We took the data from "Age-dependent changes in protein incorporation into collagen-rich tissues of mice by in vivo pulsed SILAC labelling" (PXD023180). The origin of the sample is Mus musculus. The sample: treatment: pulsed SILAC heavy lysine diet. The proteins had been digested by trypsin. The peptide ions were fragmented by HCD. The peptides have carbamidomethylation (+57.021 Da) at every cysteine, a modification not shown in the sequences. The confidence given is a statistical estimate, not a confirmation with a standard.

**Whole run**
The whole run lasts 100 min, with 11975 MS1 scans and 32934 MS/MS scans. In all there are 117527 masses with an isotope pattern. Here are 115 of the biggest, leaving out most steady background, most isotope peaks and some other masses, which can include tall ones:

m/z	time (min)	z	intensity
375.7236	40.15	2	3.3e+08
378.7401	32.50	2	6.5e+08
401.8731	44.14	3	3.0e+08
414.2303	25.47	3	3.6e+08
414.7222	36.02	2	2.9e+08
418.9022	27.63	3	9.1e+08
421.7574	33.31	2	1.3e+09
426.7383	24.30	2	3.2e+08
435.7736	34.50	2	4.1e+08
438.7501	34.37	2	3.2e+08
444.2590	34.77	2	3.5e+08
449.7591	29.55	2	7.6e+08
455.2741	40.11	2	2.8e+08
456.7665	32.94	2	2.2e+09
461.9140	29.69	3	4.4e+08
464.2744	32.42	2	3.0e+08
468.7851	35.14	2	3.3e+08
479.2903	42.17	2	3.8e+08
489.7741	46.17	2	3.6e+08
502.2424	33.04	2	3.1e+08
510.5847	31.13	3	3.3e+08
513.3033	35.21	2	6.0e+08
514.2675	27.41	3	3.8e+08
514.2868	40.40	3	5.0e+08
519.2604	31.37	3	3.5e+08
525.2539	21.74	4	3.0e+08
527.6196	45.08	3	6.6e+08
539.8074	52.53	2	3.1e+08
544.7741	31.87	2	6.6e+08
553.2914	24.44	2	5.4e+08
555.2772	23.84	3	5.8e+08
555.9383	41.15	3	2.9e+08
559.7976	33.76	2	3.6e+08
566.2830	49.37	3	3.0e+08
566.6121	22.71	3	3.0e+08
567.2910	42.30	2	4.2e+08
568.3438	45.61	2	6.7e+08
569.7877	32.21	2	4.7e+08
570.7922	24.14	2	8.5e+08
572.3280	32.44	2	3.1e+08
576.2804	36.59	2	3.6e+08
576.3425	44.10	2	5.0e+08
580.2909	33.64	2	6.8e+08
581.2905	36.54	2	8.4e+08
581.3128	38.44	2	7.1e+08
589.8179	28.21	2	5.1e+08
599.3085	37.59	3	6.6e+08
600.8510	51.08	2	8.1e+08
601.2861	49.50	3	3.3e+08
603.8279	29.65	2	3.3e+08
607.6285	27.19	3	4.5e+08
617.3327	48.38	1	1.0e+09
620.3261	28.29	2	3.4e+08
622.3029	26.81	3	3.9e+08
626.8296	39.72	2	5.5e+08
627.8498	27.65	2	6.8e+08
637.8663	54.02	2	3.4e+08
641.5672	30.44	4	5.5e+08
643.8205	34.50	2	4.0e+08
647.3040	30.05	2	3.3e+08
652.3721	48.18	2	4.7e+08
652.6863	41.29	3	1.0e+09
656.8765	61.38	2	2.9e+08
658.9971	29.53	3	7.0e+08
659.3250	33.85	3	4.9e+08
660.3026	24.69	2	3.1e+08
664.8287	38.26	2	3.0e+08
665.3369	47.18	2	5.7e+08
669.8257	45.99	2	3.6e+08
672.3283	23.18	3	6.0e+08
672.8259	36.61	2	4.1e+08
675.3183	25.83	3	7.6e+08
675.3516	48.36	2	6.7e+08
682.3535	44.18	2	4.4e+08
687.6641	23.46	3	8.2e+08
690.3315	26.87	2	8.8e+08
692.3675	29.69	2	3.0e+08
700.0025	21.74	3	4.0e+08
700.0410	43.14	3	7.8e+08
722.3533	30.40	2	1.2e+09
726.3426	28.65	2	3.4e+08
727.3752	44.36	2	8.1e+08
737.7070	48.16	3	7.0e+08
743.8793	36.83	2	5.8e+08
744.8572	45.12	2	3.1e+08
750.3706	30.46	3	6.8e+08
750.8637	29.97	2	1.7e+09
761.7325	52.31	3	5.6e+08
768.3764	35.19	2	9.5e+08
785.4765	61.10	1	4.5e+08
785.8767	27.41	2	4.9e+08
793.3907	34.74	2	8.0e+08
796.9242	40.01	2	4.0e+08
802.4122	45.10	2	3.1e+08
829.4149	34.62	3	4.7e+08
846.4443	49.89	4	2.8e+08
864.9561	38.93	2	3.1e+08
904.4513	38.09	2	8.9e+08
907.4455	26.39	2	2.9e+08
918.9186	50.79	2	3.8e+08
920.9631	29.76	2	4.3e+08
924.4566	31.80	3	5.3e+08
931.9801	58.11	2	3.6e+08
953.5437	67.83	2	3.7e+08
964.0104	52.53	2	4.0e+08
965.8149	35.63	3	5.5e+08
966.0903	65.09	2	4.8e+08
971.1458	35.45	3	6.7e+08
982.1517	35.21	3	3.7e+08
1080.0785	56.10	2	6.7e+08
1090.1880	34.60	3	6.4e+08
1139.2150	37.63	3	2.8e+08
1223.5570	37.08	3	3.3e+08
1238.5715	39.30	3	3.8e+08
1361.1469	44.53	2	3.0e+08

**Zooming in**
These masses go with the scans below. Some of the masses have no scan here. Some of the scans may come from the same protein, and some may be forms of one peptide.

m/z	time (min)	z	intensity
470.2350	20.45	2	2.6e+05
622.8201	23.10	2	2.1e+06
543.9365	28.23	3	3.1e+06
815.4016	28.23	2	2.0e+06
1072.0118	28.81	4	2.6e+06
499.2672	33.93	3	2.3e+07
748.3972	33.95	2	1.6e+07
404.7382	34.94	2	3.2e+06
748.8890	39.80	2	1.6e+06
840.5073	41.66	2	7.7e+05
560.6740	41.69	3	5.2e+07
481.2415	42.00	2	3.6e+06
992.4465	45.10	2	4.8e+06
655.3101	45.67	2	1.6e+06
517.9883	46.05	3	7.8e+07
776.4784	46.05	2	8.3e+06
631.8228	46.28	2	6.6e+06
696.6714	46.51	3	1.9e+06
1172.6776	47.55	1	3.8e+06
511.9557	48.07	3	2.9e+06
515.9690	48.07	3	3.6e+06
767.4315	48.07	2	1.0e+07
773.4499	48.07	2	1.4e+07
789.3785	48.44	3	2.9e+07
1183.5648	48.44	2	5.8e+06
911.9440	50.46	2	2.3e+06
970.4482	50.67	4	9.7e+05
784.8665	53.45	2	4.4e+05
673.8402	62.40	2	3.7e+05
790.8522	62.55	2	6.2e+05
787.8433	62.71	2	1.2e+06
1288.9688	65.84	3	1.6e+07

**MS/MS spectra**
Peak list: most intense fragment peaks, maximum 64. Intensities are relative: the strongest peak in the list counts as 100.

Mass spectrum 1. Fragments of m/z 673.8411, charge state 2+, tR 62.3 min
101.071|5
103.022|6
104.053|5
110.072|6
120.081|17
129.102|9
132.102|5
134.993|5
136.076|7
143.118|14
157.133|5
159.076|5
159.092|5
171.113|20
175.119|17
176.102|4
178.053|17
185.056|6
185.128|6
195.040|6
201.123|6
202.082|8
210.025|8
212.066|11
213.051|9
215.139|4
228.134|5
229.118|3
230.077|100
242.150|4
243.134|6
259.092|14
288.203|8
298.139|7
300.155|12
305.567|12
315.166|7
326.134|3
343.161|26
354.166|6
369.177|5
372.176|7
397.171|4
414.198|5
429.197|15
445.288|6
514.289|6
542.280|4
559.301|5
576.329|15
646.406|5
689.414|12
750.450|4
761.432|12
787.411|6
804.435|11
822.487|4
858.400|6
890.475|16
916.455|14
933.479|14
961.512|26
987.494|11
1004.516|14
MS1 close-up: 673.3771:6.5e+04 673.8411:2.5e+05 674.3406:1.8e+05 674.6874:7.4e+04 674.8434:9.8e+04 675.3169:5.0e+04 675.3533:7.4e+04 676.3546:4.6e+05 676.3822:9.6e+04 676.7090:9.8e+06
Suggested sequence: DNLAEDIMR[Deamidated]LR (0.85)
Protein: Vimentin (Vim, P20152)
Explained peaks: [(230.077, "b2"), (343.161, "b3"), (175.119, "y1"), (576.329, "y4"), (429.197, "internal LAED"), (933.479, "y7"), (916.455, "y7-NH3"), (1004.516, "y8"), (689.414, "y5"), (212.066, "b2-H2O"), (987.494, "y8-NH3"), (804.435, "y6"), (213.051, "b2-NH3"), (288.203, "y2"), (202.082, "a2"), (315.166, "a3"), (787.411, "y6-NH3"), (445.288, "y3"), (185.128, "internal LA"), (201.123, "internal DI-CO"), (414.198, "b4"), (104.053, "immonium M"), (157.133, "internal LA-CO"), (559.301, "y9^2"), (228.134, "internal NL"), (397.171, "b4-NH3"), (229.118, "internal DI"), (326.134, "b3-NH3")]

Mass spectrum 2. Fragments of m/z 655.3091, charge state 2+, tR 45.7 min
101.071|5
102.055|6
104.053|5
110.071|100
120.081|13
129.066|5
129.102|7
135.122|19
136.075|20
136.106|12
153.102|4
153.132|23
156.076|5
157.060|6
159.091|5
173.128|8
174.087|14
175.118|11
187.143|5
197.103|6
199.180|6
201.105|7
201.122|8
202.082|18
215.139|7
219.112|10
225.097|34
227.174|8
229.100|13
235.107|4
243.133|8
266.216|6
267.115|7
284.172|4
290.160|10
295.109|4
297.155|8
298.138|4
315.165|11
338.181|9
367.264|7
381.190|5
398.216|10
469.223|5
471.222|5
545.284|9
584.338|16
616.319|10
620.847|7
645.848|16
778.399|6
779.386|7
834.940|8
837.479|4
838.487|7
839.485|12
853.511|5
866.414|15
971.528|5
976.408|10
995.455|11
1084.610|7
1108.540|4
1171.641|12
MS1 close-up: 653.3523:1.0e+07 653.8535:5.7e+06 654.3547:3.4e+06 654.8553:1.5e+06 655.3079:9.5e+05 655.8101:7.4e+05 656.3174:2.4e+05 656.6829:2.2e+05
Suggested sequence: NSLESYAFNMK[Label:13C(6)] (0.90)
Protein: Heat shock cognate 71 kDa protein (Hspa8, P63017)
Explained peaks: [(153.132, "y1"), (136.075, "immonium Y"), (135.122, "y1-H2O"), (202.082, "b2"), (866.414, "y7"), (174.087, "a2"), (120.081, "immonium F"), (136.106, "y1-NH3"), (995.455, "y8"), (315.165, "b3"), (616.319, "y5"), (398.216, "y3"), (545.284, "y4"), (297.155, "b3-H2O"), (779.386, "y6"), (102.055, "immonium E"), (381.190, "y3-NH3"), (104.053, "immonium M"), (298.138, "b3-NH3"), (284.172, "y2"), (1108.540, "y9")]

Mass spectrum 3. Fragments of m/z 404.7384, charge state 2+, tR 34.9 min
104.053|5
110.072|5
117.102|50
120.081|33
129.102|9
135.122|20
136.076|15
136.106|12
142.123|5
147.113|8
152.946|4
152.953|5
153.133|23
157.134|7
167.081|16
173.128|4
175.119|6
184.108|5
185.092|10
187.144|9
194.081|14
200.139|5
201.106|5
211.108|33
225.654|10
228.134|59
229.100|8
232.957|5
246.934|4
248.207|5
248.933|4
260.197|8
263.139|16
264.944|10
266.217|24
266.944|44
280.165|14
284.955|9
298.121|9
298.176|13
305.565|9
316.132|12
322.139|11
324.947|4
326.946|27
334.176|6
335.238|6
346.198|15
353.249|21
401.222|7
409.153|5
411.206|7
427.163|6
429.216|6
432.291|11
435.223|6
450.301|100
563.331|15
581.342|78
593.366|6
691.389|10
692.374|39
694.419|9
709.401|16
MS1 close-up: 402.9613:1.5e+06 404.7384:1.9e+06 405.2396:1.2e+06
Suggested sequence: VQMPSLK[Label:13C(6)] (0.99)
Protein: AHNAK nucleoprotein 2 (Ahnak2, A0A7N9VR94)
Explained peaks: [(450.301, "y4"), (581.342, "y5"), (228.134, "b2"), (692.374, "y6-NH3"), (211.108, "b2-NH3"), (266.217, "y2"), (153.133, "y1"), (353.249, "y3"), (135.122, "y1-H2O"), (709.401, "y6"), (167.081, "internal PS-H2O"), (346.198, "y6-H2O^2"), (563.331, "y5-H2O"), (280.165, "internal PSL-H2O"), (298.176, "internal PSL"), (316.132, "internal MPS"), (136.106, "y1-NH3"), (432.291, "y4-H2O"), (225.654, "y4^2"), (185.092, "internal PS"), (691.389, "y6-H2O"), (298.121, "internal MPS-H2O"), (229.100, "internal MP"), (335.238, "y3-H2O"), (429.216, "internal MPSL"), (200.139, "a2"), (104.053, "immonium M"), (248.207, "y2-H2O"), (201.106, "internal MP-CO")]

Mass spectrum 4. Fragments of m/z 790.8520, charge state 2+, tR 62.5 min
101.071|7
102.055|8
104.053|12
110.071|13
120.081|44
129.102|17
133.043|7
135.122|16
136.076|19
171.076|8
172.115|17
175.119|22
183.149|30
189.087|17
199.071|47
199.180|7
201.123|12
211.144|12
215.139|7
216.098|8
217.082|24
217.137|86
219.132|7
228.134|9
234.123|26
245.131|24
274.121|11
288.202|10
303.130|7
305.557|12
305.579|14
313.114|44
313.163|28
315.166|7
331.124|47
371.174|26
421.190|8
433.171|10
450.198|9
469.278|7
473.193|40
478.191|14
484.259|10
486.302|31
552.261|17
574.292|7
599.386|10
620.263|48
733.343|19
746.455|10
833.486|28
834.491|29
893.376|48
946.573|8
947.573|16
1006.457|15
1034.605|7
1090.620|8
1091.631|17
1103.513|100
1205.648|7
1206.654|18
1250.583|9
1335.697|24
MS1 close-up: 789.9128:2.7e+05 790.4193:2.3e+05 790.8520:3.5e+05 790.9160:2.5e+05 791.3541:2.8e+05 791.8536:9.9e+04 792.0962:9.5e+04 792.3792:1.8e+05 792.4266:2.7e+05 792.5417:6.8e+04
Suggested sequence: DTNFPICIFCCK[Label:13C(6)] (0.99)
Protein: Hepcidin (Hamp, Q9EQ21)
Explained peaks: [(1103.513, "y8"), (893.376, "y6"), (620.263, "y4"), (199.071, "b2-H2O"), (331.124, "b3"), (313.114, "b3-H2O"), (120.081, "immonium F"), (473.193, "y3"), (183.149, "internal PI-CO"), (313.163, "y2"), (371.174, "internal PIC"), (217.082, "b2"), (733.343, "y5"), (189.087, "a2"), (552.261, "y8^2"), (135.122, "y1-H2O"), (1006.457, "y7"), (478.191, "b4"), (211.144, "internal PI"), (274.121, "internal IC"), (484.259, "internal PICI"), (1250.583, "y9"), (450.198, "a4"), (421.190, "internal CIF"), (216.098, "internal TN"), (303.130, "a3"), (133.043, "immonium C(cam)")]

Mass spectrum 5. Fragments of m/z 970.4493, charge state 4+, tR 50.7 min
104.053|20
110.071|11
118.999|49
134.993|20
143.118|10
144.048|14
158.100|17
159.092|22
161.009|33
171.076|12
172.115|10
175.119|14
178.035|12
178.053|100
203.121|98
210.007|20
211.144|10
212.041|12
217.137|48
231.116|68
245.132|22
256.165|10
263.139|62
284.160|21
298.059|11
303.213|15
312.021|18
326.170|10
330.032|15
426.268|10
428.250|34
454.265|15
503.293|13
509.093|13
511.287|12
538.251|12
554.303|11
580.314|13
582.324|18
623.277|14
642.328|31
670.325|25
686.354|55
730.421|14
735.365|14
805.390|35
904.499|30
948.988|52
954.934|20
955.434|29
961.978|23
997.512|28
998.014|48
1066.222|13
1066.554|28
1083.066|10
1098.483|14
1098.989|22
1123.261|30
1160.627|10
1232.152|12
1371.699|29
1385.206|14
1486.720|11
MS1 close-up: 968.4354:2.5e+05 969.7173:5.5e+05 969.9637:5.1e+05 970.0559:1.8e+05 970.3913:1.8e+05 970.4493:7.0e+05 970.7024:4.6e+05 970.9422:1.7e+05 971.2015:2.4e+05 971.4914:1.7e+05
Suggested sequence: unidentified

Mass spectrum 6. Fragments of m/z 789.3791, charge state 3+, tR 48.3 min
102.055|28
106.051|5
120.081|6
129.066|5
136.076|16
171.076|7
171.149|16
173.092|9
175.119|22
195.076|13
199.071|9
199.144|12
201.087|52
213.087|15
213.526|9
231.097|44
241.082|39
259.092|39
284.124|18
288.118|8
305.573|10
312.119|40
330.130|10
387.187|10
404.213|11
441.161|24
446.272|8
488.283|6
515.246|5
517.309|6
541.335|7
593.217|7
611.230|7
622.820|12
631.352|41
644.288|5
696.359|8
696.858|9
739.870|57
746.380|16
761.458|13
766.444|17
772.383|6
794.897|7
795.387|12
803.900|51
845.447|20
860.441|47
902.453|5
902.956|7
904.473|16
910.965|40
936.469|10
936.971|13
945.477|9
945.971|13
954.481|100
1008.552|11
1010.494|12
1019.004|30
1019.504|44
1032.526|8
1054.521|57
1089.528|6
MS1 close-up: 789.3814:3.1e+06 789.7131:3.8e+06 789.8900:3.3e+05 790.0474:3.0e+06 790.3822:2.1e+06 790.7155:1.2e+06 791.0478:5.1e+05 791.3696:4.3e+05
Suggested sequence: EEAESTLQSFRQDVDNASLAR (0.99)
Protein: Vimentin (Vim, P20152)
Explained peaks: [(954.481, "y17^2"), (739.870, "y13^2"), (1054.521, "y19^2"), (201.087, "internal EA"), (803.900, "y14^2"), (860.441, "y15^2"), (231.097, "a2"), (1019.504, "y18^2 isotope"), (631.352, "y6"), (910.965, "y16^2"), (312.119, "b3-H2O"), (259.092, "b2"), (241.082, "b2-H2O"), (1019.004, "y18^2"), (102.055, "a1"), (441.161, "b4-H2O"), (175.119, "y1"), (845.447, "y8"), (746.380, "y7"), (945.971, "y17-NH3^2"), (1010.494, "y18-NH3^2"), (795.387, "y14-NH3^2"), (622.820, "y11^2"), (330.130, "b3"), (173.092, "internal EA-CO"), (696.858, "y12^2 isotope"), (945.477, "y17-H2O^2"), (696.359, "y12^2"), (288.118, "internal AES"), (446.272, "y4"), (794.897, "y14-H2O^2"), (902.956, "y16-NH3^2 isotope"), (120.081, "immonium F"), (517.309, "y5"), (902.453, "y16-NH3^2")]

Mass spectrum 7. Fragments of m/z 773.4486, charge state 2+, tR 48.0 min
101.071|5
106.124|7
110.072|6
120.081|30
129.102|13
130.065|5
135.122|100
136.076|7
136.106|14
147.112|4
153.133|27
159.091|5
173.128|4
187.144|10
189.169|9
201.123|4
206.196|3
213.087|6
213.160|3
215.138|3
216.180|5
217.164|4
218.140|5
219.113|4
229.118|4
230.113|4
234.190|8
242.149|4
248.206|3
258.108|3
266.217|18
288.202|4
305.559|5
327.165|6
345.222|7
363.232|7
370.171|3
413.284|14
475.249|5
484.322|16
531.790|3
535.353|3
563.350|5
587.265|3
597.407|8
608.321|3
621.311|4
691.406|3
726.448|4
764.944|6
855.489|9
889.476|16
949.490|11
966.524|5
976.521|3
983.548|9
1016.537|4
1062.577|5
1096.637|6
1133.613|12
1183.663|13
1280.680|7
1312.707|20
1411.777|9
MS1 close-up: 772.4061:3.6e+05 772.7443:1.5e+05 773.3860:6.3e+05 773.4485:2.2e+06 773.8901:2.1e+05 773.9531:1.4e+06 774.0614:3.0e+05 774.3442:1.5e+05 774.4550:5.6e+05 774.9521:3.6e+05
Suggested sequence: K[Label:13C(6)]VESLQEEIAFLK[Label:13C(6)] (0.99)
Protein: Vimentin (Vim, P20152)
Explained peaks: [(135.122, "y1-H2O"), (120.081, "immonium F"), (153.133, "y1"), (1312.707, "y11"), (266.217, "y2"), (484.322, "y4"), (136.106, "y1-NH3"), (413.284, "y3"), (1183.663, "y10"), (1133.613, "b10"), (949.490, "b8"), (983.548, "y8"), (1411.777, "y12"), (855.489, "y7"), (597.407, "y5"), (234.190, "b2"), (363.232, "b3"), (1280.680, "b11"), (345.222, "b3-H2O"), (1096.637, "y9"), (1062.577, "b9"), (475.249, "b8^2"), (101.071, "immonium Q"), (966.524, "y8-NH3"), (216.180, "b2-H2O"), (563.350, "b5"), (726.448, "y6"), (201.123, "internal SL"), (242.149, "internal LQ"), (219.113, "internal AF"), (217.164, "b2-NH3"), (230.113, "internal QE-CO"), (229.118, "internal VE"), (173.128, "internal SL-CO"), (206.196, "a2"), (248.206, "y2-H2O"), (535.353, "a5"), (691.406, "b6"), (531.790, "b9^2"), (258.108, "internal QE")]

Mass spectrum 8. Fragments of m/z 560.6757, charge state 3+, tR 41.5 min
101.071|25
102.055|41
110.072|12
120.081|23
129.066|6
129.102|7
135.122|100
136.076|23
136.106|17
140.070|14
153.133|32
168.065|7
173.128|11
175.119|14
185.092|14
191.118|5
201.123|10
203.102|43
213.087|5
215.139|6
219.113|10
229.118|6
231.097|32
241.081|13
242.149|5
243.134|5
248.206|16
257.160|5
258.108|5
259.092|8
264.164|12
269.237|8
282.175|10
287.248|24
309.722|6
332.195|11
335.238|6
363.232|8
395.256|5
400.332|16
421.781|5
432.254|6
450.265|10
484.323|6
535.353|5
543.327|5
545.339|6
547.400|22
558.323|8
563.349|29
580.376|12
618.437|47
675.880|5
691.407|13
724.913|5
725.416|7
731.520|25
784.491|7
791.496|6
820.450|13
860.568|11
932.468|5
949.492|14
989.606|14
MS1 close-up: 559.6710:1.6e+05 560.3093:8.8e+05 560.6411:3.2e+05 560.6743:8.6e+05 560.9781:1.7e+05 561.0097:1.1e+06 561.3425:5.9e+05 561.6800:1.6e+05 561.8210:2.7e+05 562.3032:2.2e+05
Compared with scan 7, this peptide measures about 134.12 Da heavier. The peaks in common include that scan's b3, b5, b6, b8 and y1. Shifted by that mass: scan 7's y2 to 400.332 (y3 here), y3 to 547.400 (y4 here), y4 to 618.437 (y5 here), y5 to 731.520 (y6 here), y6 to 860.568 (y7 here).
Suggested sequence: K[Label:13C(6)]VESLQEEIAFLK[Label:13C(6)]K[Label:13C(6)] (0.99)
Protein: Vimentin (Vim, P20152)
Explained peaks: [(135.122, "y1-H2O"), (618.437, "y5"), (102.055, "immonium E"), (153.133, "y1"), (563.349, "b5"), (101.071, "immonium Q"), (731.520, "y6"), (287.248, "y2"), (120.081, "immonium F"), (547.400, "y4"), (136.106, "y1-NH3"), (400.332, "y3"), (949.492, "b8"), (989.606, "y8"), (820.450, "b7"), (691.407, "b6"), (860.568, "y7"), (332.195, "internal IAF"), (282.175, "b5^2"), (450.265, "b4"), (363.232, "b3"), (269.237, "y2-H2O"), (432.254, "b4-H2O"), (335.238, "a3"), (545.339, "b5-H2O"), (309.722, "y5^2"), (535.353, "a5"), (421.781, "y7-H2O^2"), (932.468, "b8-NH3")]

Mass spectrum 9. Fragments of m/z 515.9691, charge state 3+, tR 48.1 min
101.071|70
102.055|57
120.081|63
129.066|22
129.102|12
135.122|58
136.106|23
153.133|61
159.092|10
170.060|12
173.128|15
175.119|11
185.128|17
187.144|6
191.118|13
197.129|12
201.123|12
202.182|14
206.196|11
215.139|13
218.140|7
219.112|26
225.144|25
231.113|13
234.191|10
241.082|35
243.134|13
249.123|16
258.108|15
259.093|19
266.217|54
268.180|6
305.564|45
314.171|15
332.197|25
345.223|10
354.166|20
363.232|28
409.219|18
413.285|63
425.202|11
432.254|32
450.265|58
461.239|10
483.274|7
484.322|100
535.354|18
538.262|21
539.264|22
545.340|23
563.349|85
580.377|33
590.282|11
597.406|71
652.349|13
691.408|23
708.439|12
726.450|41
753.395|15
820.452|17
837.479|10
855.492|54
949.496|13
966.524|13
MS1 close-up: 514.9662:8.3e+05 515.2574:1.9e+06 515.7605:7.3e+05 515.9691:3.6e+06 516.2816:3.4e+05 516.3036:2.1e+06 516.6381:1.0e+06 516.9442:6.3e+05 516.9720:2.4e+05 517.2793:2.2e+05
The same neutral mass as scan 7, in a different charge state and at about the same time. Shared peaks include scan 7's b8, y1, y2, y3, y4, y5, y6 and y7.
Suggested sequence: K[Label:13C(6)]VESLQEEIAFLK[Label:13C(6)] (0.99)
Protein: Vimentin (Vim, P20152)
Explained peaks: [(484.322, "y4"), (563.349, "b5"), (597.406, "y5"), (101.071, "immonium Q"), (413.285, "y3"), (120.081, "immonium F"), (153.133, "y1"), (450.265, "b4"), (135.122, "y1-H2O"), (102.055, "immonium E"), (266.217, "y2"), (855.492, "y7"), (726.450, "y6"), (241.082, "internal EE-H2O"), (580.377, "y5-NH3"), (432.254, "b4-H2O"), (363.232, "b3"), (219.112, "internal AF"), (332.197, "internal IAF"), (136.106, "y1-NH3"), (545.340, "b5-H2O"), (691.408, "b6"), (259.093, "internal EE"), (535.354, "a5"), (185.128, "internal IA"), (820.452, "b7"), (173.128, "internal SL-CO"), (258.108, "internal QE"), (314.171, "internal EIA"), (966.524, "y8-NH3"), (243.134, "internal EI"), (949.496, "b8"), (191.118, "internal AF-CO"), (215.139, "internal EI-CO"), (201.123, "internal SL"), (708.439, "y6-H2O"), (206.196, "a2"), (461.239, "internal EIAF"), (234.191, "b2"), (837.479, "y7-H2O"), (345.223, "b3-H2O"), (483.274, "y8-H2O^2")]

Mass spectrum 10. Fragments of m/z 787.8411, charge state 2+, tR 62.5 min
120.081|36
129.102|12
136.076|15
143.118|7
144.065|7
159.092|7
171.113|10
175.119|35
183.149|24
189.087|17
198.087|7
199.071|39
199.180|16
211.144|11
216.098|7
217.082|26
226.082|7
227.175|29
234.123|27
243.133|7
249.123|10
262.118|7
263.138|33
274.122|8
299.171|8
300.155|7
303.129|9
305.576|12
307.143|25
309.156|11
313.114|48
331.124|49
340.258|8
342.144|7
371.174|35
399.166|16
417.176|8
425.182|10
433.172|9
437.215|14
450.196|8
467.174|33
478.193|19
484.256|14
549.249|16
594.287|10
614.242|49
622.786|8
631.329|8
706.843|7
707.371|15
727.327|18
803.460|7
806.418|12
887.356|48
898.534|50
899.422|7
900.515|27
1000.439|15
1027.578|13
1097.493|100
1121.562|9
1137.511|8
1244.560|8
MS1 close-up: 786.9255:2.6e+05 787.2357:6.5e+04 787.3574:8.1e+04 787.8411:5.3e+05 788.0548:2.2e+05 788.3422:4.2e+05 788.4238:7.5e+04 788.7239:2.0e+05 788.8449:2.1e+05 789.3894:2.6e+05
Against scan 4, the neutral mass is about 6.02 Da lighter. Shared peaks include scan 4's b2, b3 and b4. Moved by the same mass: that scan's y2 to 307.143, y3 to 467.174, y4 to 614.242, y5 to 727.327, y6 to 887.356.
Suggested sequence: DTNFPICIFCCK (0.99)
Protein: Hepcidin (Hamp, Q9EQ21)
Explained peaks: [(1097.493, "y8"), (614.242, "y4"), (331.124, "b3"), (313.114, "b3-H2O"), (887.356, "y6"), (199.071, "b2-H2O"), (120.081, "immonium F"), (371.174, "internal PIC"), (467.174, "y3"), (234.123, "internal NF-CO"), (217.082, "b2"), (307.143, "y2"), (183.149, "internal PI-CO"), (478.193, "b4"), (727.327, "y5"), (189.087, "a2"), (549.249, "y8^2"), (1000.439, "y7"), (484.256, "internal PICI"), (129.102, "y1-H2O"), (211.144, "internal PI"), (303.129, "a3"), (631.329, "internal PICIF"), (622.786, "y9^2"), (1244.560, "y9"), (450.196, "a4"), (274.122, "internal IC"), (216.098, "internal TN"), (198.087, "internal TN-H2O"), (262.118, "internal NF")]

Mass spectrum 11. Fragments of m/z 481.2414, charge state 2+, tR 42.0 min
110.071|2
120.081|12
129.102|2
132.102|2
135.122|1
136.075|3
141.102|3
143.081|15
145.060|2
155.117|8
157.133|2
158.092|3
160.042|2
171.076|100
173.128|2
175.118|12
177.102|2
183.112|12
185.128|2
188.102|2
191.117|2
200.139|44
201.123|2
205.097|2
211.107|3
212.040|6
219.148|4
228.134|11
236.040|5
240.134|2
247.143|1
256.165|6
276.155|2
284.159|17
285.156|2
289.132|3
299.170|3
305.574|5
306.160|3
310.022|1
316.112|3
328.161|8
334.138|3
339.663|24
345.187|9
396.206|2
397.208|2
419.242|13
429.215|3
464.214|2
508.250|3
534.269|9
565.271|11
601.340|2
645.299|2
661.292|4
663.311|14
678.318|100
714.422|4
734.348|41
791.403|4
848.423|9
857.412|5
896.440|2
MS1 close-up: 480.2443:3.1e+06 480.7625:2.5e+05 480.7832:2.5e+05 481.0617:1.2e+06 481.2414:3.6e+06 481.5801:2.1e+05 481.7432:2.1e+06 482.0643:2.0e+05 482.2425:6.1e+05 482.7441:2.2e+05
Suggested sequence: NLAEDIMR (0.99)
Protein: Vimentin (Vim, P20152)
Explained peaks: [(200.139, "a2"), (734.348, "y6"), (663.311, "y5"), (419.242, "y3"), (175.118, "y1"), (228.134, "b2"), (534.269, "y4"), (316.112, "internal AED"), (299.170, "b3"), (289.132, "y2-NH3"), (211.107, "b2-NH3"), (158.092, "y1-NH3"), (306.160, "y2"), (645.299, "y5-H2O")]

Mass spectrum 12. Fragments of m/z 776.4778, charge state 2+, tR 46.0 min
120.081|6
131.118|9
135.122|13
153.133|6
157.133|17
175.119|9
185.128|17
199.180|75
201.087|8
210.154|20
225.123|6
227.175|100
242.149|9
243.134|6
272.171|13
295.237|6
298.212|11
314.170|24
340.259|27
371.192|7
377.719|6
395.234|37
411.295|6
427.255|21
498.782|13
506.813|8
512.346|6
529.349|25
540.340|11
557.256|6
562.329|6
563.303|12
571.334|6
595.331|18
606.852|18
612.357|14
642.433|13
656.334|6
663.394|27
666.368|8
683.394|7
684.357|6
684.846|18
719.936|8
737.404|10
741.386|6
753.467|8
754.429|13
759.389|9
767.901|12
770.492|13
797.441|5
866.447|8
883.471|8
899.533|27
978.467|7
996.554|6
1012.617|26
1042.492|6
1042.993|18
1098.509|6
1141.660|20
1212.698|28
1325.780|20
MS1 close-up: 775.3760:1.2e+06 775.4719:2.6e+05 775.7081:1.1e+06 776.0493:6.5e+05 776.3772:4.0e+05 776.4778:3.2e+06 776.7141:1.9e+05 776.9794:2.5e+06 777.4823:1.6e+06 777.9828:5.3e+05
Suggested sequence: ILLAELEQLK[Label:13C(6)]GQGK[Label:13C(6)] (0.99)
Protein: Vimentin (Vim, P20152)
Explained peaks: [(227.175, "b2"), (199.180, "a2"), (395.234, "y4"), (1212.698, "y11"), (663.394, "y12^2"), (340.259, "b3"), (899.533, "y8"), (1012.617, "y9"), (529.349, "y5"), (314.170, "internal LAE"), (427.255, "internal LLAE"), (1141.660, "y10"), (210.154, "y2"), (1325.780, "y12"), (606.852, "y11^2"), (185.128, "internal LA"), (157.133, "internal LA-CO"), (642.433, "y6"), (770.492, "y7"), (135.122, "y1-H2O"), (540.340, "b5"), (298.212, "internal LLA"), (242.149, "internal QL"), (753.467, "y7-NH3"), (719.936, "y13^2"), (201.087, "internal AE"), (506.813, "y9^2"), (371.192, "internal LEQ"), (571.334, "y10^2"), (562.329, "y10-H2O^2"), (411.295, "b4"), (243.134, "internal EL"), (225.123, "internal EL-H2O"), (512.346, "a5"), (153.133, "y1")]

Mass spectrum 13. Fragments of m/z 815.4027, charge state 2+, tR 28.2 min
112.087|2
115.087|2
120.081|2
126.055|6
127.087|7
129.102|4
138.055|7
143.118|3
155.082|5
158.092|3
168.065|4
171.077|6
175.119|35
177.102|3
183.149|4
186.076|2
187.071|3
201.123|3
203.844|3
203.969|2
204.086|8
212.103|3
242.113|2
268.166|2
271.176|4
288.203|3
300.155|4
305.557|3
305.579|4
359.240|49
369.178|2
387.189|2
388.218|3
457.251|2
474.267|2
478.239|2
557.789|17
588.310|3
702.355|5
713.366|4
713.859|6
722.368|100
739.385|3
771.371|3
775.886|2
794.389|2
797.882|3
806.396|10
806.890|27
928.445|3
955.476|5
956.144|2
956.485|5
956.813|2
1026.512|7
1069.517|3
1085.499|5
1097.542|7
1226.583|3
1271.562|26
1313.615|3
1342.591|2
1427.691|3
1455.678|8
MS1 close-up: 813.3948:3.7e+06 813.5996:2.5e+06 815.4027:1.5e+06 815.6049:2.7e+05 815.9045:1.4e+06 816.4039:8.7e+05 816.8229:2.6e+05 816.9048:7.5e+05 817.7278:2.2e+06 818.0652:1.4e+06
Suggested sequence: ADLSEAANRNNDALR (0.99)
Protein: Vimentin (Vim, P20152)
Explained peaks: [(722.368, "y13^2"), (359.240, "y3"), (175.119, "y1"), (806.890, "prec-NH3^2"), (1271.562, "b12"), (557.789, "y10^2"), (806.396, "prec-H2O^2"), (1455.678, "b14"), (1026.512, "y9-NH3"), (1097.542, "y10-NH3"), (713.859, "y13-NH3^2"), (956.485, "y8-NH3 isotope"), (955.476, "y8-NH3"), (702.355, "y6"), (713.366, "y13-H2O^2"), (271.176, "y2-NH3"), (300.155, "b3"), (158.092, "y1-NH3"), (771.371, "y14-NH3^2"), (187.071, "b2"), (1427.691, "a14"), (1313.615, "y12-NH3"), (201.123, "internal LS"), (928.445, "b9"), (288.203, "y2"), (588.310, "y5"), (1226.583, "y11-NH3"), (112.087, "immonium R-NH3"), (474.267, "y4"), (369.178, "b4-H2O"), (478.239, "y8-NH3^2"), (1342.591, "b13"), (387.189, "b4")]

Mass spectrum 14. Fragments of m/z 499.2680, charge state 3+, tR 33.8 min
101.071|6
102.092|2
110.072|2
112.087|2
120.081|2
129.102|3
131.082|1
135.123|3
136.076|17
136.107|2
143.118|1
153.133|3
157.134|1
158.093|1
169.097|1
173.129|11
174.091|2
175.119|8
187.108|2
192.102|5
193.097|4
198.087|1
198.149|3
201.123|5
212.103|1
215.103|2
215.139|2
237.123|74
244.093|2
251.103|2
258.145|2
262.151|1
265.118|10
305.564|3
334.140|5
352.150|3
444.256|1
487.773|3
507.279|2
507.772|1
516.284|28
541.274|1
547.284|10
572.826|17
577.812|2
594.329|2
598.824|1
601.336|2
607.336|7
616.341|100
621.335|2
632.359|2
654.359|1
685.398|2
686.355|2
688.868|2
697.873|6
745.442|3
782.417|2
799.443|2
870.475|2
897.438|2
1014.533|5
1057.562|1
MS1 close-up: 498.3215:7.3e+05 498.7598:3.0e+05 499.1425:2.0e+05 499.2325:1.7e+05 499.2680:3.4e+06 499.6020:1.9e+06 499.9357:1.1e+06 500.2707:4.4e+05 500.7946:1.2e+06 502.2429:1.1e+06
Suggested sequence: TYSLGSALRPSTSR (0.99)
Protein: Vimentin (Vim, P20152)
Explained peaks: [(616.341, "y12^2"), (237.123, "a2"), (516.284, "y10^2"), (136.076, "immonium Y"), (572.826, "y11^2"), (173.129, "internal SL-CO"), (265.118, "b2"), (547.284, "y5"), (175.119, "y1"), (607.336, "y12-H2O^2"), (697.873, "y13^2"), (201.123, "internal SL"), (1014.533, "y10-NH3"), (334.140, "b3-H2O"), (487.773, "y9^2"), (352.150, "b3"), (799.443, "y7-NH3"), (686.355, "y6-NH3"), (688.868, "y13-H2O^2"), (251.103, "internal YS"), (258.145, "internal SLG"), (507.279, "y10-H2O^2"), (870.475, "y8-NH3"), (112.087, "immonium R-NH3"), (158.093, "y1-NH3"), (507.772, "y10-NH3^2"), (262.151, "y2"), (444.256, "y8^2")]

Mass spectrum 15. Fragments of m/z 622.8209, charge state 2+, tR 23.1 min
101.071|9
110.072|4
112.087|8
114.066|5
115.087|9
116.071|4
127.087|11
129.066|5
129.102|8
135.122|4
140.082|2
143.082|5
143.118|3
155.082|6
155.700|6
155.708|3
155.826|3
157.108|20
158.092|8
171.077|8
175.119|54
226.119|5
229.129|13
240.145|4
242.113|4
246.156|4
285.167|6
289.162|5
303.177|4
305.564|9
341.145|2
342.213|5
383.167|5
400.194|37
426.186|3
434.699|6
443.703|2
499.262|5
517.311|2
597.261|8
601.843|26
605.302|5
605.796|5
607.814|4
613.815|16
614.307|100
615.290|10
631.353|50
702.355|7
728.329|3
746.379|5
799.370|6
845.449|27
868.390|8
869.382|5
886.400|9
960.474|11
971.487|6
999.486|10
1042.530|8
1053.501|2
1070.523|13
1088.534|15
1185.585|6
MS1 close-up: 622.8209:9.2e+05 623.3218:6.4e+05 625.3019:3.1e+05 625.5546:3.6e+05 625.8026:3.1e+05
Against scan 6, the neutral mass is about 1121.49 Da lighter. Recurring here: that scan's y1, y5, y6, y7 and y8.
Suggested sequence: RQDVDNASLAR (0.99)
Protein: Vimentin (Vim, P20152)
Explained peaks: [(614.307, "prec-NH3^2"), (175.119, "y1"), (631.353, "y6"), (400.194, "b3"), (845.449, "y8"), (157.108, "y1-H2O"), (613.815, "prec-H2O^2"), (1088.534, "y10"), (1070.523, "b10"), (229.129, "y2-NH3"), (960.474, "y9"), (999.486, "b9"), (886.400, "b8"), (101.071, "immonium Q"), (597.261, "b5-NH3"), (158.092, "y1-NH3"), (112.087, "immonium R-NH3"), (868.390, "b8-H2O"), (1042.530, "a10"), (434.699, "b8-H2O^2"), (799.370, "b7"), (971.487, "a9"), (285.167, "b2"), (499.262, "b4"), (383.167, "b3-NH3"), (342.213, "y3-NH3"), (746.379, "y7"), (869.382, "b8-NH3"), (246.156, "y2"), (728.329, "b6"), (443.703, "b8^2"), (517.311, "y5"), (1053.501, "b10-NH3")]

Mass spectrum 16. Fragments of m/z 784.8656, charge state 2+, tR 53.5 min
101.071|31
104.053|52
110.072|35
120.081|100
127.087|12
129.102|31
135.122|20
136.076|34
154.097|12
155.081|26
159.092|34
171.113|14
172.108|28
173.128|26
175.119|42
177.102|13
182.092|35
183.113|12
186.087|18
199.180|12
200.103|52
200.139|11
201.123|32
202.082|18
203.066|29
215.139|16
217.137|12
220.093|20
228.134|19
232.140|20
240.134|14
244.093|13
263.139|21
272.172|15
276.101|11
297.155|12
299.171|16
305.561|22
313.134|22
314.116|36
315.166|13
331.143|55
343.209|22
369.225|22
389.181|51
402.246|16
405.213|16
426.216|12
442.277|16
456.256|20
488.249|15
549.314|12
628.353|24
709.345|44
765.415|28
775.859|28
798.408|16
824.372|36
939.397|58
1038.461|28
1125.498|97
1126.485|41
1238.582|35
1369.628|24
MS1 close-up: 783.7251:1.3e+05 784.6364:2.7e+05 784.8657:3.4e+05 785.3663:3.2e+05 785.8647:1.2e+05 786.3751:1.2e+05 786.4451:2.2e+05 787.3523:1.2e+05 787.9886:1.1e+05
Suggested sequence: QAMLSVDDCFGLGR (0.99)
Protein: Prolyl 4-hydroxylase subunit alpha-2 (P4ha2, Q60716)
Explained peaks: [(120.081, "immonium F"), (1125.498, "y10"), (939.397, "y8"), (331.143, "b3"), (200.103, "b2"), (104.053, "immonium M"), (709.345, "y6"), (175.119, "y1"), (824.372, "y7"), (314.116, "b3-NH3"), (1238.582, "y11"), (182.092, "b2-H2O"), (201.123, "internal LS"), (101.071, "a1"), (172.108, "a2"), (1038.461, "y9"), (775.859, "prec-H2O^2"), (173.128, "internal LS-CO"), (1369.628, "y12"), (313.134, "b3-H2O"), (232.140, "y2"), (228.134, "internal GLG"), (402.246, "y4"), (171.113, "internal GL"), (183.113, "internal LS-H2O"), (426.216, "b4-H2O"), (549.314, "y5")]

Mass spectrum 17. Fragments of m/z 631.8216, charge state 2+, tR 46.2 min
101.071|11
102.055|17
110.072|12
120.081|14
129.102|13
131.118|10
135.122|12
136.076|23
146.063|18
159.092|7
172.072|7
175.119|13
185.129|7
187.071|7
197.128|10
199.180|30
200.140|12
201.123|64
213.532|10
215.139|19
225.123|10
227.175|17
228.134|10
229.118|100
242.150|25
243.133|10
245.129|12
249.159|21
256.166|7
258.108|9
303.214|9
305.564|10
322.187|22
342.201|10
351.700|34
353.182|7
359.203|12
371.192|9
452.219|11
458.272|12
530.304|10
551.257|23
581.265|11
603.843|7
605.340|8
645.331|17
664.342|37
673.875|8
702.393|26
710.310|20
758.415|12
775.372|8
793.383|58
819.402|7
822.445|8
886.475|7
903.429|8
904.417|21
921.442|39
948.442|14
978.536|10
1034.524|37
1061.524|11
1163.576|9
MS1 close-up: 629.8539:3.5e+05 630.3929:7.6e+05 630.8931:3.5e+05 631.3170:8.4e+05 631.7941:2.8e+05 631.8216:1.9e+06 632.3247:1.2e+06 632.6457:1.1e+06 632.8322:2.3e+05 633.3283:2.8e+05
Suggested sequence: VELQELNDRF (0.99)
Protein: Vimentin (Vim, P20152) (or a close relative)
Explained peaks: [(229.118, "b2"), (201.123, "a2"), (793.383, "y6"), (921.442, "y7"), (664.342, "y5"), (1034.524, "y8"), (242.150, "internal LQ"), (551.257, "y4"), (322.187, "y2"), (904.417, "y7-NH3"), (215.139, "internal EL-CO"), (102.055, "immonium E"), (120.081, "immonium F"), (200.140, "internal LN-CO"), (101.071, "immonium Q"), (452.219, "y7-H2O^2"), (342.201, "b3"), (225.123, "internal EL-H2O"), (243.133, "internal EL"), (228.134, "internal LN"), (258.108, "internal QE"), (1163.576, "y9"), (371.192, "internal ELQ"), (775.372, "y6-H2O"), (903.429, "y7-H2O"), (353.182, "internal ELQ-H2O")]

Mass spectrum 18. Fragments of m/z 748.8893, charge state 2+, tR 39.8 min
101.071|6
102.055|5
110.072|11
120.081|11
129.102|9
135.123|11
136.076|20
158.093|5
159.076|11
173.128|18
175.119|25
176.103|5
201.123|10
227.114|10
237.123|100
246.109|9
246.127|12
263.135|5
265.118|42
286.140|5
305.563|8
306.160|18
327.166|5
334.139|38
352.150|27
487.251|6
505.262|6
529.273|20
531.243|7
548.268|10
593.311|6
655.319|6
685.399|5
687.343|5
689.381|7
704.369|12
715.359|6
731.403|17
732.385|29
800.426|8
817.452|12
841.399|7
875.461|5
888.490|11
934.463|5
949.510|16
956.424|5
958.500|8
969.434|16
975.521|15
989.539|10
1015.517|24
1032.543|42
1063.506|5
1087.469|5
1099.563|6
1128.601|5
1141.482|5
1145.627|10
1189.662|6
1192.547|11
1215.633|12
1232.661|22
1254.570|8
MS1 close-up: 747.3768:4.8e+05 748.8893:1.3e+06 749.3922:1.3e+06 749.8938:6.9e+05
Against scan 14, the neutral mass is about 0.98 Da heavier. The peaks in common include that scan's b2 and b3. Shifted by that mass: scan 14's y1 to 176.103, y2 to 263.135, y5 to 548.268.
Suggested sequence: TYSLGSALRPSTSR[Deamidated] (0.90)
Protein: Vimentin (Vim, P20152)
Explained peaks: [(237.123, "a2"), (1032.543, "y10"), (265.118, "b2"), (334.139, "b3-H2O"), (352.150, "b3"), (1015.517, "y10-NH3"), (1232.661, "y12"), (136.076, "immonium Y"), (173.128, "internal SL-CO"), (949.510, "b9"), (975.521, "y9"), (817.452, "y7"), (1215.633, "y12-NH3"), (704.369, "y6"), (888.490, "y8"), (159.076, "y1-NH3"), (201.123, "internal SL"), (548.268, "y5"), (1145.627, "y11"), (246.109, "y2-NH3"), (958.500, "y9-NH3"), (800.426, "y7-NH3"), (531.243, "y5-NH3"), (176.103, "y1"), (1128.601, "y11-NH3"), (286.140, "internal PST"), (687.343, "y6-NH3"), (263.135, "y2"), (158.093, "y1-H2O")]

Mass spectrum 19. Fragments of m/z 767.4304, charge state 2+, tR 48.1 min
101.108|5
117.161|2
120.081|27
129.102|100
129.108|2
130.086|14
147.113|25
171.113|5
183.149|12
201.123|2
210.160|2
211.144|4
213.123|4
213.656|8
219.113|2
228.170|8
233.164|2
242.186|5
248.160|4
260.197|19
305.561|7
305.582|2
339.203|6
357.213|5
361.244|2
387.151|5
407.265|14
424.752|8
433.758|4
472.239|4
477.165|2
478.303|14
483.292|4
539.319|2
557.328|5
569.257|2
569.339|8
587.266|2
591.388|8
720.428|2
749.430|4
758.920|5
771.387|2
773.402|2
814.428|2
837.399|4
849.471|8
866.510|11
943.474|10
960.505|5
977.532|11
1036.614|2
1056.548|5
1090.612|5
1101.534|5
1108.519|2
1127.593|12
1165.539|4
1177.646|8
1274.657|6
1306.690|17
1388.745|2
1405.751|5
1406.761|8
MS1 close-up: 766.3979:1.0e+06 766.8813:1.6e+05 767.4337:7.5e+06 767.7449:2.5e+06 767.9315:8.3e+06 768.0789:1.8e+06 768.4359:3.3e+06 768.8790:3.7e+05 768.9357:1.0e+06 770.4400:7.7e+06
Suggested sequence: KVESLQEEIAFLK (0.99)
Protein: Vimentin (Vim, P20152)
Explained peaks: [(129.102, "y1-H2O"), (120.081, "immonium F"), (147.113, "y1"), (260.197, "y2"), (1306.690, "y11"), (478.303, "y4"), (407.265, "y3"), (130.086, "y1-NH3"), (1127.593, "b10"), (977.532, "y8"), (943.474, "b8"), (228.170, "b2"), (1177.646, "y10"), (1406.761, "y12 isotope"), (591.388, "y5"), (849.471, "y7"), (1274.657, "b11"), (339.203, "b3-H2O"), (101.108, "a1"), (242.186, "y2-H2O"), (357.213, "b3"), (1090.612, "y9"), (960.505, "y8-NH3"), (1405.751, "y12"), (557.328, "b5"), (758.920, "prec-NH3^2"), (1056.548, "b9"), (387.151, "internal QEE"), (472.239, "b8^2"), (211.144, "b2-NH3"), (814.428, "b7"), (539.319, "b5-H2O"), (201.123, "internal SL"), (720.428, "y6"), (219.113, "internal AF"), (210.160, "b2-H2O")]
Likely interfering peptide: KQNVVPTVVAVGGDVDM[Oxidation]DVLTK (3+, m/z 767.41): y2 248.160, y3 361.244, b5 569.339, y7 837.399, b8 866.510, b10 1036.614, y10 1108.519, y11 1165.539

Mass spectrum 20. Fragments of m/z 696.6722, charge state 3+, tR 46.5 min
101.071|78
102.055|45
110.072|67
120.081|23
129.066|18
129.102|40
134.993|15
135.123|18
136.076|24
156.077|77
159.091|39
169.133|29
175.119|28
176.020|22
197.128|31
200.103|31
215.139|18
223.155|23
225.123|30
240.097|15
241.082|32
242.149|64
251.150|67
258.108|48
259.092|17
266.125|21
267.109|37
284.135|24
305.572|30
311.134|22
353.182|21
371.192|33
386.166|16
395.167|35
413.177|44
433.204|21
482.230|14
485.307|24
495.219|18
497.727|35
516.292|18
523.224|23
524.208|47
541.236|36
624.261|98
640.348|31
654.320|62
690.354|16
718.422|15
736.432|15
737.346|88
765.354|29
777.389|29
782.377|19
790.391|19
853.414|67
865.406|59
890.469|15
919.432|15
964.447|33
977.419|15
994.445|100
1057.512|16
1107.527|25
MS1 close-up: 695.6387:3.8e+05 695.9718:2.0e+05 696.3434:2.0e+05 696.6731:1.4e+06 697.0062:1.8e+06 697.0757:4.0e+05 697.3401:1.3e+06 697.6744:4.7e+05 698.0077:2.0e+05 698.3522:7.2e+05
Suggested sequence: LHDEEIQELQAQIQEQH (0.99)
Protein: Vimentin (Vim, P20152)
Explained peaks: [(994.445, "b8"), (624.261, "b5"), (737.346, "b6"), (101.071, "immonium Q"), (156.077, "y1"), (853.414, "y7"), (251.150, "b2"), (110.072, "immonium H"), (242.149, "internal IQ"), (654.320, "y5"), (865.406, "b7"), (258.108, "internal QE"), (524.208, "y4-NH3"), (102.055, "immonium E"), (413.177, "y3"), (267.109, "y2-NH3"), (541.236, "y4"), (395.167, "y3-H2O"), (497.727, "b8^2"), (964.447, "y8-NH3"), (371.192, "internal EIQ"), (241.082, "internal EE-H2O"), (200.103, "internal QA"), (765.354, "y6-NH3"), (1107.527, "b9"), (284.135, "y2"), (223.155, "a2"), (523.224, "y4-H2O"), (266.125, "y2-H2O"), (353.182, "internal EIQ-H2O"), (433.204, "b7^2"), (782.377, "y6"), (495.219, "b4"), (259.092, "internal EE"), (386.166, "internal QEQ"), (240.097, "internal QE-H2O"), (919.432, "y15^2"), (977.419, "b8-NH3"), (482.230, "y8-H2O^2")]

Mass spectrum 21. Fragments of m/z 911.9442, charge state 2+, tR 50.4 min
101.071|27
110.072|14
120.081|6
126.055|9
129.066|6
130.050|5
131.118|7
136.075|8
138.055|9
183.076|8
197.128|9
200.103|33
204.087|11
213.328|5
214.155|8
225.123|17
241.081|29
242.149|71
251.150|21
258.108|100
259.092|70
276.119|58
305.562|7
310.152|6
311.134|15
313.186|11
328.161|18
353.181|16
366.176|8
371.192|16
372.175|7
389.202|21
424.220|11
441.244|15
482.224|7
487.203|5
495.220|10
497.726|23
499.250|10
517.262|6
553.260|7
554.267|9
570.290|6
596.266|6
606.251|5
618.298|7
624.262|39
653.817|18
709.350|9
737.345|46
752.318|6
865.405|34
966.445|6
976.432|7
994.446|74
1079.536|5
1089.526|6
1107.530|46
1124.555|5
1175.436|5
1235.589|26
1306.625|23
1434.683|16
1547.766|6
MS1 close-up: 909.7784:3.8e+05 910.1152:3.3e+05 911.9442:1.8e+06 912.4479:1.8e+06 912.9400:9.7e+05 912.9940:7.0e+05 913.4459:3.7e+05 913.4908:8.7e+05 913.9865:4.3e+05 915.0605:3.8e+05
Compared with scan 20, this peptide measures about 265.12 Da lighter. Shared peaks include scan 20's b2, b4, b5, b6, b7, b8, b8^2 and b9. Shifted by that mass: scan 20's y4 to 276.119 (y2 here), y5 to 389.202 (y3 here), y6 to 517.262 (y4 here).
Suggested sequence: LHDEEIQELQAQIQE (0.99)
Protein: Vimentin (Vim, P20152)
Explained peaks: [(258.108, "y2-H2O"), (994.446, "b8"), (242.149, "internal IQ"), (259.092, "y2-NH3"), (276.119, "y2"), (1107.530, "b9"), (737.345, "b6"), (624.262, "b5"), (865.405, "b7"), (200.103, "internal QA"), (101.071, "immonium Q"), (1235.589, "b10"), (1306.625, "b11"), (497.726, "b8^2"), (251.150, "b2"), (389.202, "y3"), (653.817, "b11^2"), (328.161, "internal QAQ"), (371.192, "y3-H2O"), (1434.683, "b12"), (441.244, "internal LQAQ"), (110.072, "immonium H"), (313.186, "internal LQA"), (499.250, "y4-H2O"), (495.220, "b4"), (554.267, "b9^2"), (709.350, "a6"), (366.176, "b3"), (214.155, "internal IQ-CO"), (976.432, "b8-H2O"), (618.298, "b10^2"), (372.175, "y3-NH3"), (570.290, "y5-H2O"), (1547.766, "b13"), (966.445, "a8"), (1089.526, "b9-H2O"), (596.266, "a5"), (517.262, "y4"), (487.203, "internal DEEI"), (606.251, "b5-H2O"), (130.050, "y1-H2O"), (1079.536, "a9")]

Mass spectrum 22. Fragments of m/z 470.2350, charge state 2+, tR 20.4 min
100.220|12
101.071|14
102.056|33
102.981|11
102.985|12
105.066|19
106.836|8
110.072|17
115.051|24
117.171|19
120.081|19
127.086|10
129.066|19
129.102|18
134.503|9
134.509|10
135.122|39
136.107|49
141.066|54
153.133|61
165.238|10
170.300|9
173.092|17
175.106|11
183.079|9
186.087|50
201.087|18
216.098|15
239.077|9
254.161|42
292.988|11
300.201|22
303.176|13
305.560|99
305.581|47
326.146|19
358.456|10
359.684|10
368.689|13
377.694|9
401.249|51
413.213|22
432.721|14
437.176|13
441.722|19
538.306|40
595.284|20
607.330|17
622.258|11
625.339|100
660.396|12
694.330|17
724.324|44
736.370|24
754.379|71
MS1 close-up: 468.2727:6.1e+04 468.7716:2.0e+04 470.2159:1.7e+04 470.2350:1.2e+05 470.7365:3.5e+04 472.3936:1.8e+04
Suggested sequence: GGAESHTFK[Label:13C(6)] (0.99)
Protein: Cysteine-rich protein 1 (Crip1, P63254)
Explained peaks: [(625.339, "y5"), (754.379, "y6"), (153.133, "y1"), (401.249, "y3"), (186.087, "b3"), (136.107, "y1-NH3"), (538.306, "y4"), (135.122, "y1-H2O"), (102.056, "immonium E"), (115.051, "b2"), (736.370, "y6-H2O"), (300.201, "y2"), (413.213, "y7^2"), (129.066, "internal GA"), (441.722, "y8^2"), (120.081, "immonium F"), (326.146, "internal SHT"), (201.087, "internal AE"), (110.072, "immonium H"), (173.092, "internal AE-CO"), (607.330, "y5-H2O"), (432.721, "y8-H2O^2"), (101.071, "internal GA-CO"), (368.689, "y6-H2O^2"), (622.258, "b7-H2O"), (377.694, "y6^2")]

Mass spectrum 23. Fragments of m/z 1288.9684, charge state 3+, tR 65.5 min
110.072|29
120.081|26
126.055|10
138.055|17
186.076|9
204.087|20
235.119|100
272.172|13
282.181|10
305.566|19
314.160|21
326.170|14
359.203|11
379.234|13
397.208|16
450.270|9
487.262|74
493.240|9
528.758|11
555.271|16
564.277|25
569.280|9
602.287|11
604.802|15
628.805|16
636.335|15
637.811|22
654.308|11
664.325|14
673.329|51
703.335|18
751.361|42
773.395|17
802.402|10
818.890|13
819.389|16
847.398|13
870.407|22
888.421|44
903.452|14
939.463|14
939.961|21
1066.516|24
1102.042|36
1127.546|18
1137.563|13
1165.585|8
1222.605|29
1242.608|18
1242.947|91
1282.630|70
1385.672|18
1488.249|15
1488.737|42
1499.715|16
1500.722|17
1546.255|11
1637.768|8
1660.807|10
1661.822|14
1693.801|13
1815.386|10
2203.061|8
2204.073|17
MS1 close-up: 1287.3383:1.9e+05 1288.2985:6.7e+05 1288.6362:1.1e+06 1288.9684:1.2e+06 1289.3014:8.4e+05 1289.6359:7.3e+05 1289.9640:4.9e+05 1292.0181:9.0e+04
Suggested sequence: no reliable match
Part of the spectrum fits: HPPLAAADDPAAFAMLAPLDALGHNYGVYTVTDQSPR (3+, m/z 1288.30): b2 235.119, y2 272.172, y3 359.203, y4 487.262, y5 602.287, y6 703.335, b8 773.395, y7 802.402, b9 888.421, y8 903.452, y9 1066.516, b12 1127.546, y10 1165.585, y11 1222.605, y12 1385.672, y13 1499.715, b17 1660.807, y15 1693.801

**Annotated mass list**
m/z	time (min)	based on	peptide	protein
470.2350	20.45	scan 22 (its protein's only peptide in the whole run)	GGAESHTFK[Label:13C(6)]	Crip1 (rests on one peptide)
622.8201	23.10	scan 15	RQDVDNASLAR	Vim
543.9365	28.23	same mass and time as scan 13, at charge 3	ADLSEAANRNNDALR	Vim
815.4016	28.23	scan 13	ADLSEAANRNNDALR	Vim
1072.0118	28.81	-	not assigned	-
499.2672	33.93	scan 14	TYSLGSALRPSTSR	Vim
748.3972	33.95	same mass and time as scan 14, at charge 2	TYSLGSALRPSTSR	Vim
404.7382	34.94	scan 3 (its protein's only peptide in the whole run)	VQMPSLK[Label:13C(6)]	Ahnak2 (rests on one peptide)
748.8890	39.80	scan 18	TYSLGSALRPSTSR[Deamidated]	Vim
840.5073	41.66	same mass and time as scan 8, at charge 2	K[Label:13C(6)]VESLQEEIAFLK[Label:13C(6)]K[Label:13C(6)]	Vim
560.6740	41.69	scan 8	K[Label:13C(6)]VESLQEEIAFLK[Label:13C(6)]K[Label:13C(6)]	Vim
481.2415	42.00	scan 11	NLAEDIMR	Vim
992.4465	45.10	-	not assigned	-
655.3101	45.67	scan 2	NSLESYAFNMK[Label:13C(6)]	Hspa8
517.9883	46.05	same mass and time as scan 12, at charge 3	ILLAELEQLK[Label:13C(6)]GQGK[Label:13C(6)]	Vim
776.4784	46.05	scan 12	ILLAELEQLK[Label:13C(6)]GQGK[Label:13C(6)]	Vim
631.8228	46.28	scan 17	VELQELNDRF	Vim (or a close relative)
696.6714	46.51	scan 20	LHDEEIQELQAQIQEQH	Vim
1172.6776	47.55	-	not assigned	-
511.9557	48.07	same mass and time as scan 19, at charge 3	KVESLQEEIAFLK	Vim
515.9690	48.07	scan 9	K[Label:13C(6)]VESLQEEIAFLK[Label:13C(6)]	Vim
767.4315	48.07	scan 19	KVESLQEEIAFLK	Vim
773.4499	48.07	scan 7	K[Label:13C(6)]VESLQEEIAFLK[Label:13C(6)]	Vim
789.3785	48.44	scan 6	EEAESTLQSFRQDVDNASLAR	Vim
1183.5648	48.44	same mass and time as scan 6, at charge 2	EEAESTLQSFRQDVDNASLAR	Vim
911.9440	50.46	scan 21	LHDEEIQELQAQIQE	Vim
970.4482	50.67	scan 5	not assigned	-
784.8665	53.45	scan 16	QAMLSVDDCFGLGR	P4ha2
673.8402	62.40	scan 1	DNLAEDIMR[Deamidated]LR	Vim
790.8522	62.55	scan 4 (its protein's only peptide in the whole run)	DTNFPICIFCCK[Label:13C(6)]	Hamp (rests on one peptide)
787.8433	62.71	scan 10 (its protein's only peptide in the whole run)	DTNFPICIFCCK	Hamp (rests on one peptide)
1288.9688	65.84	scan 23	not assigned	-

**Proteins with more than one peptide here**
- Scans 1, 6, 7, 8, 9, 11, 12, 13, 14, 15, 17, 18, 19, 20 and 21: 12 peptides of Vimentin (Vim, P20152). These scans cover residues 37-50, 105-114, 130-143, 176-186, 197-217, 223-253 and 296-310 of its 466 residues. 1 of the peptides could also come from a close relative.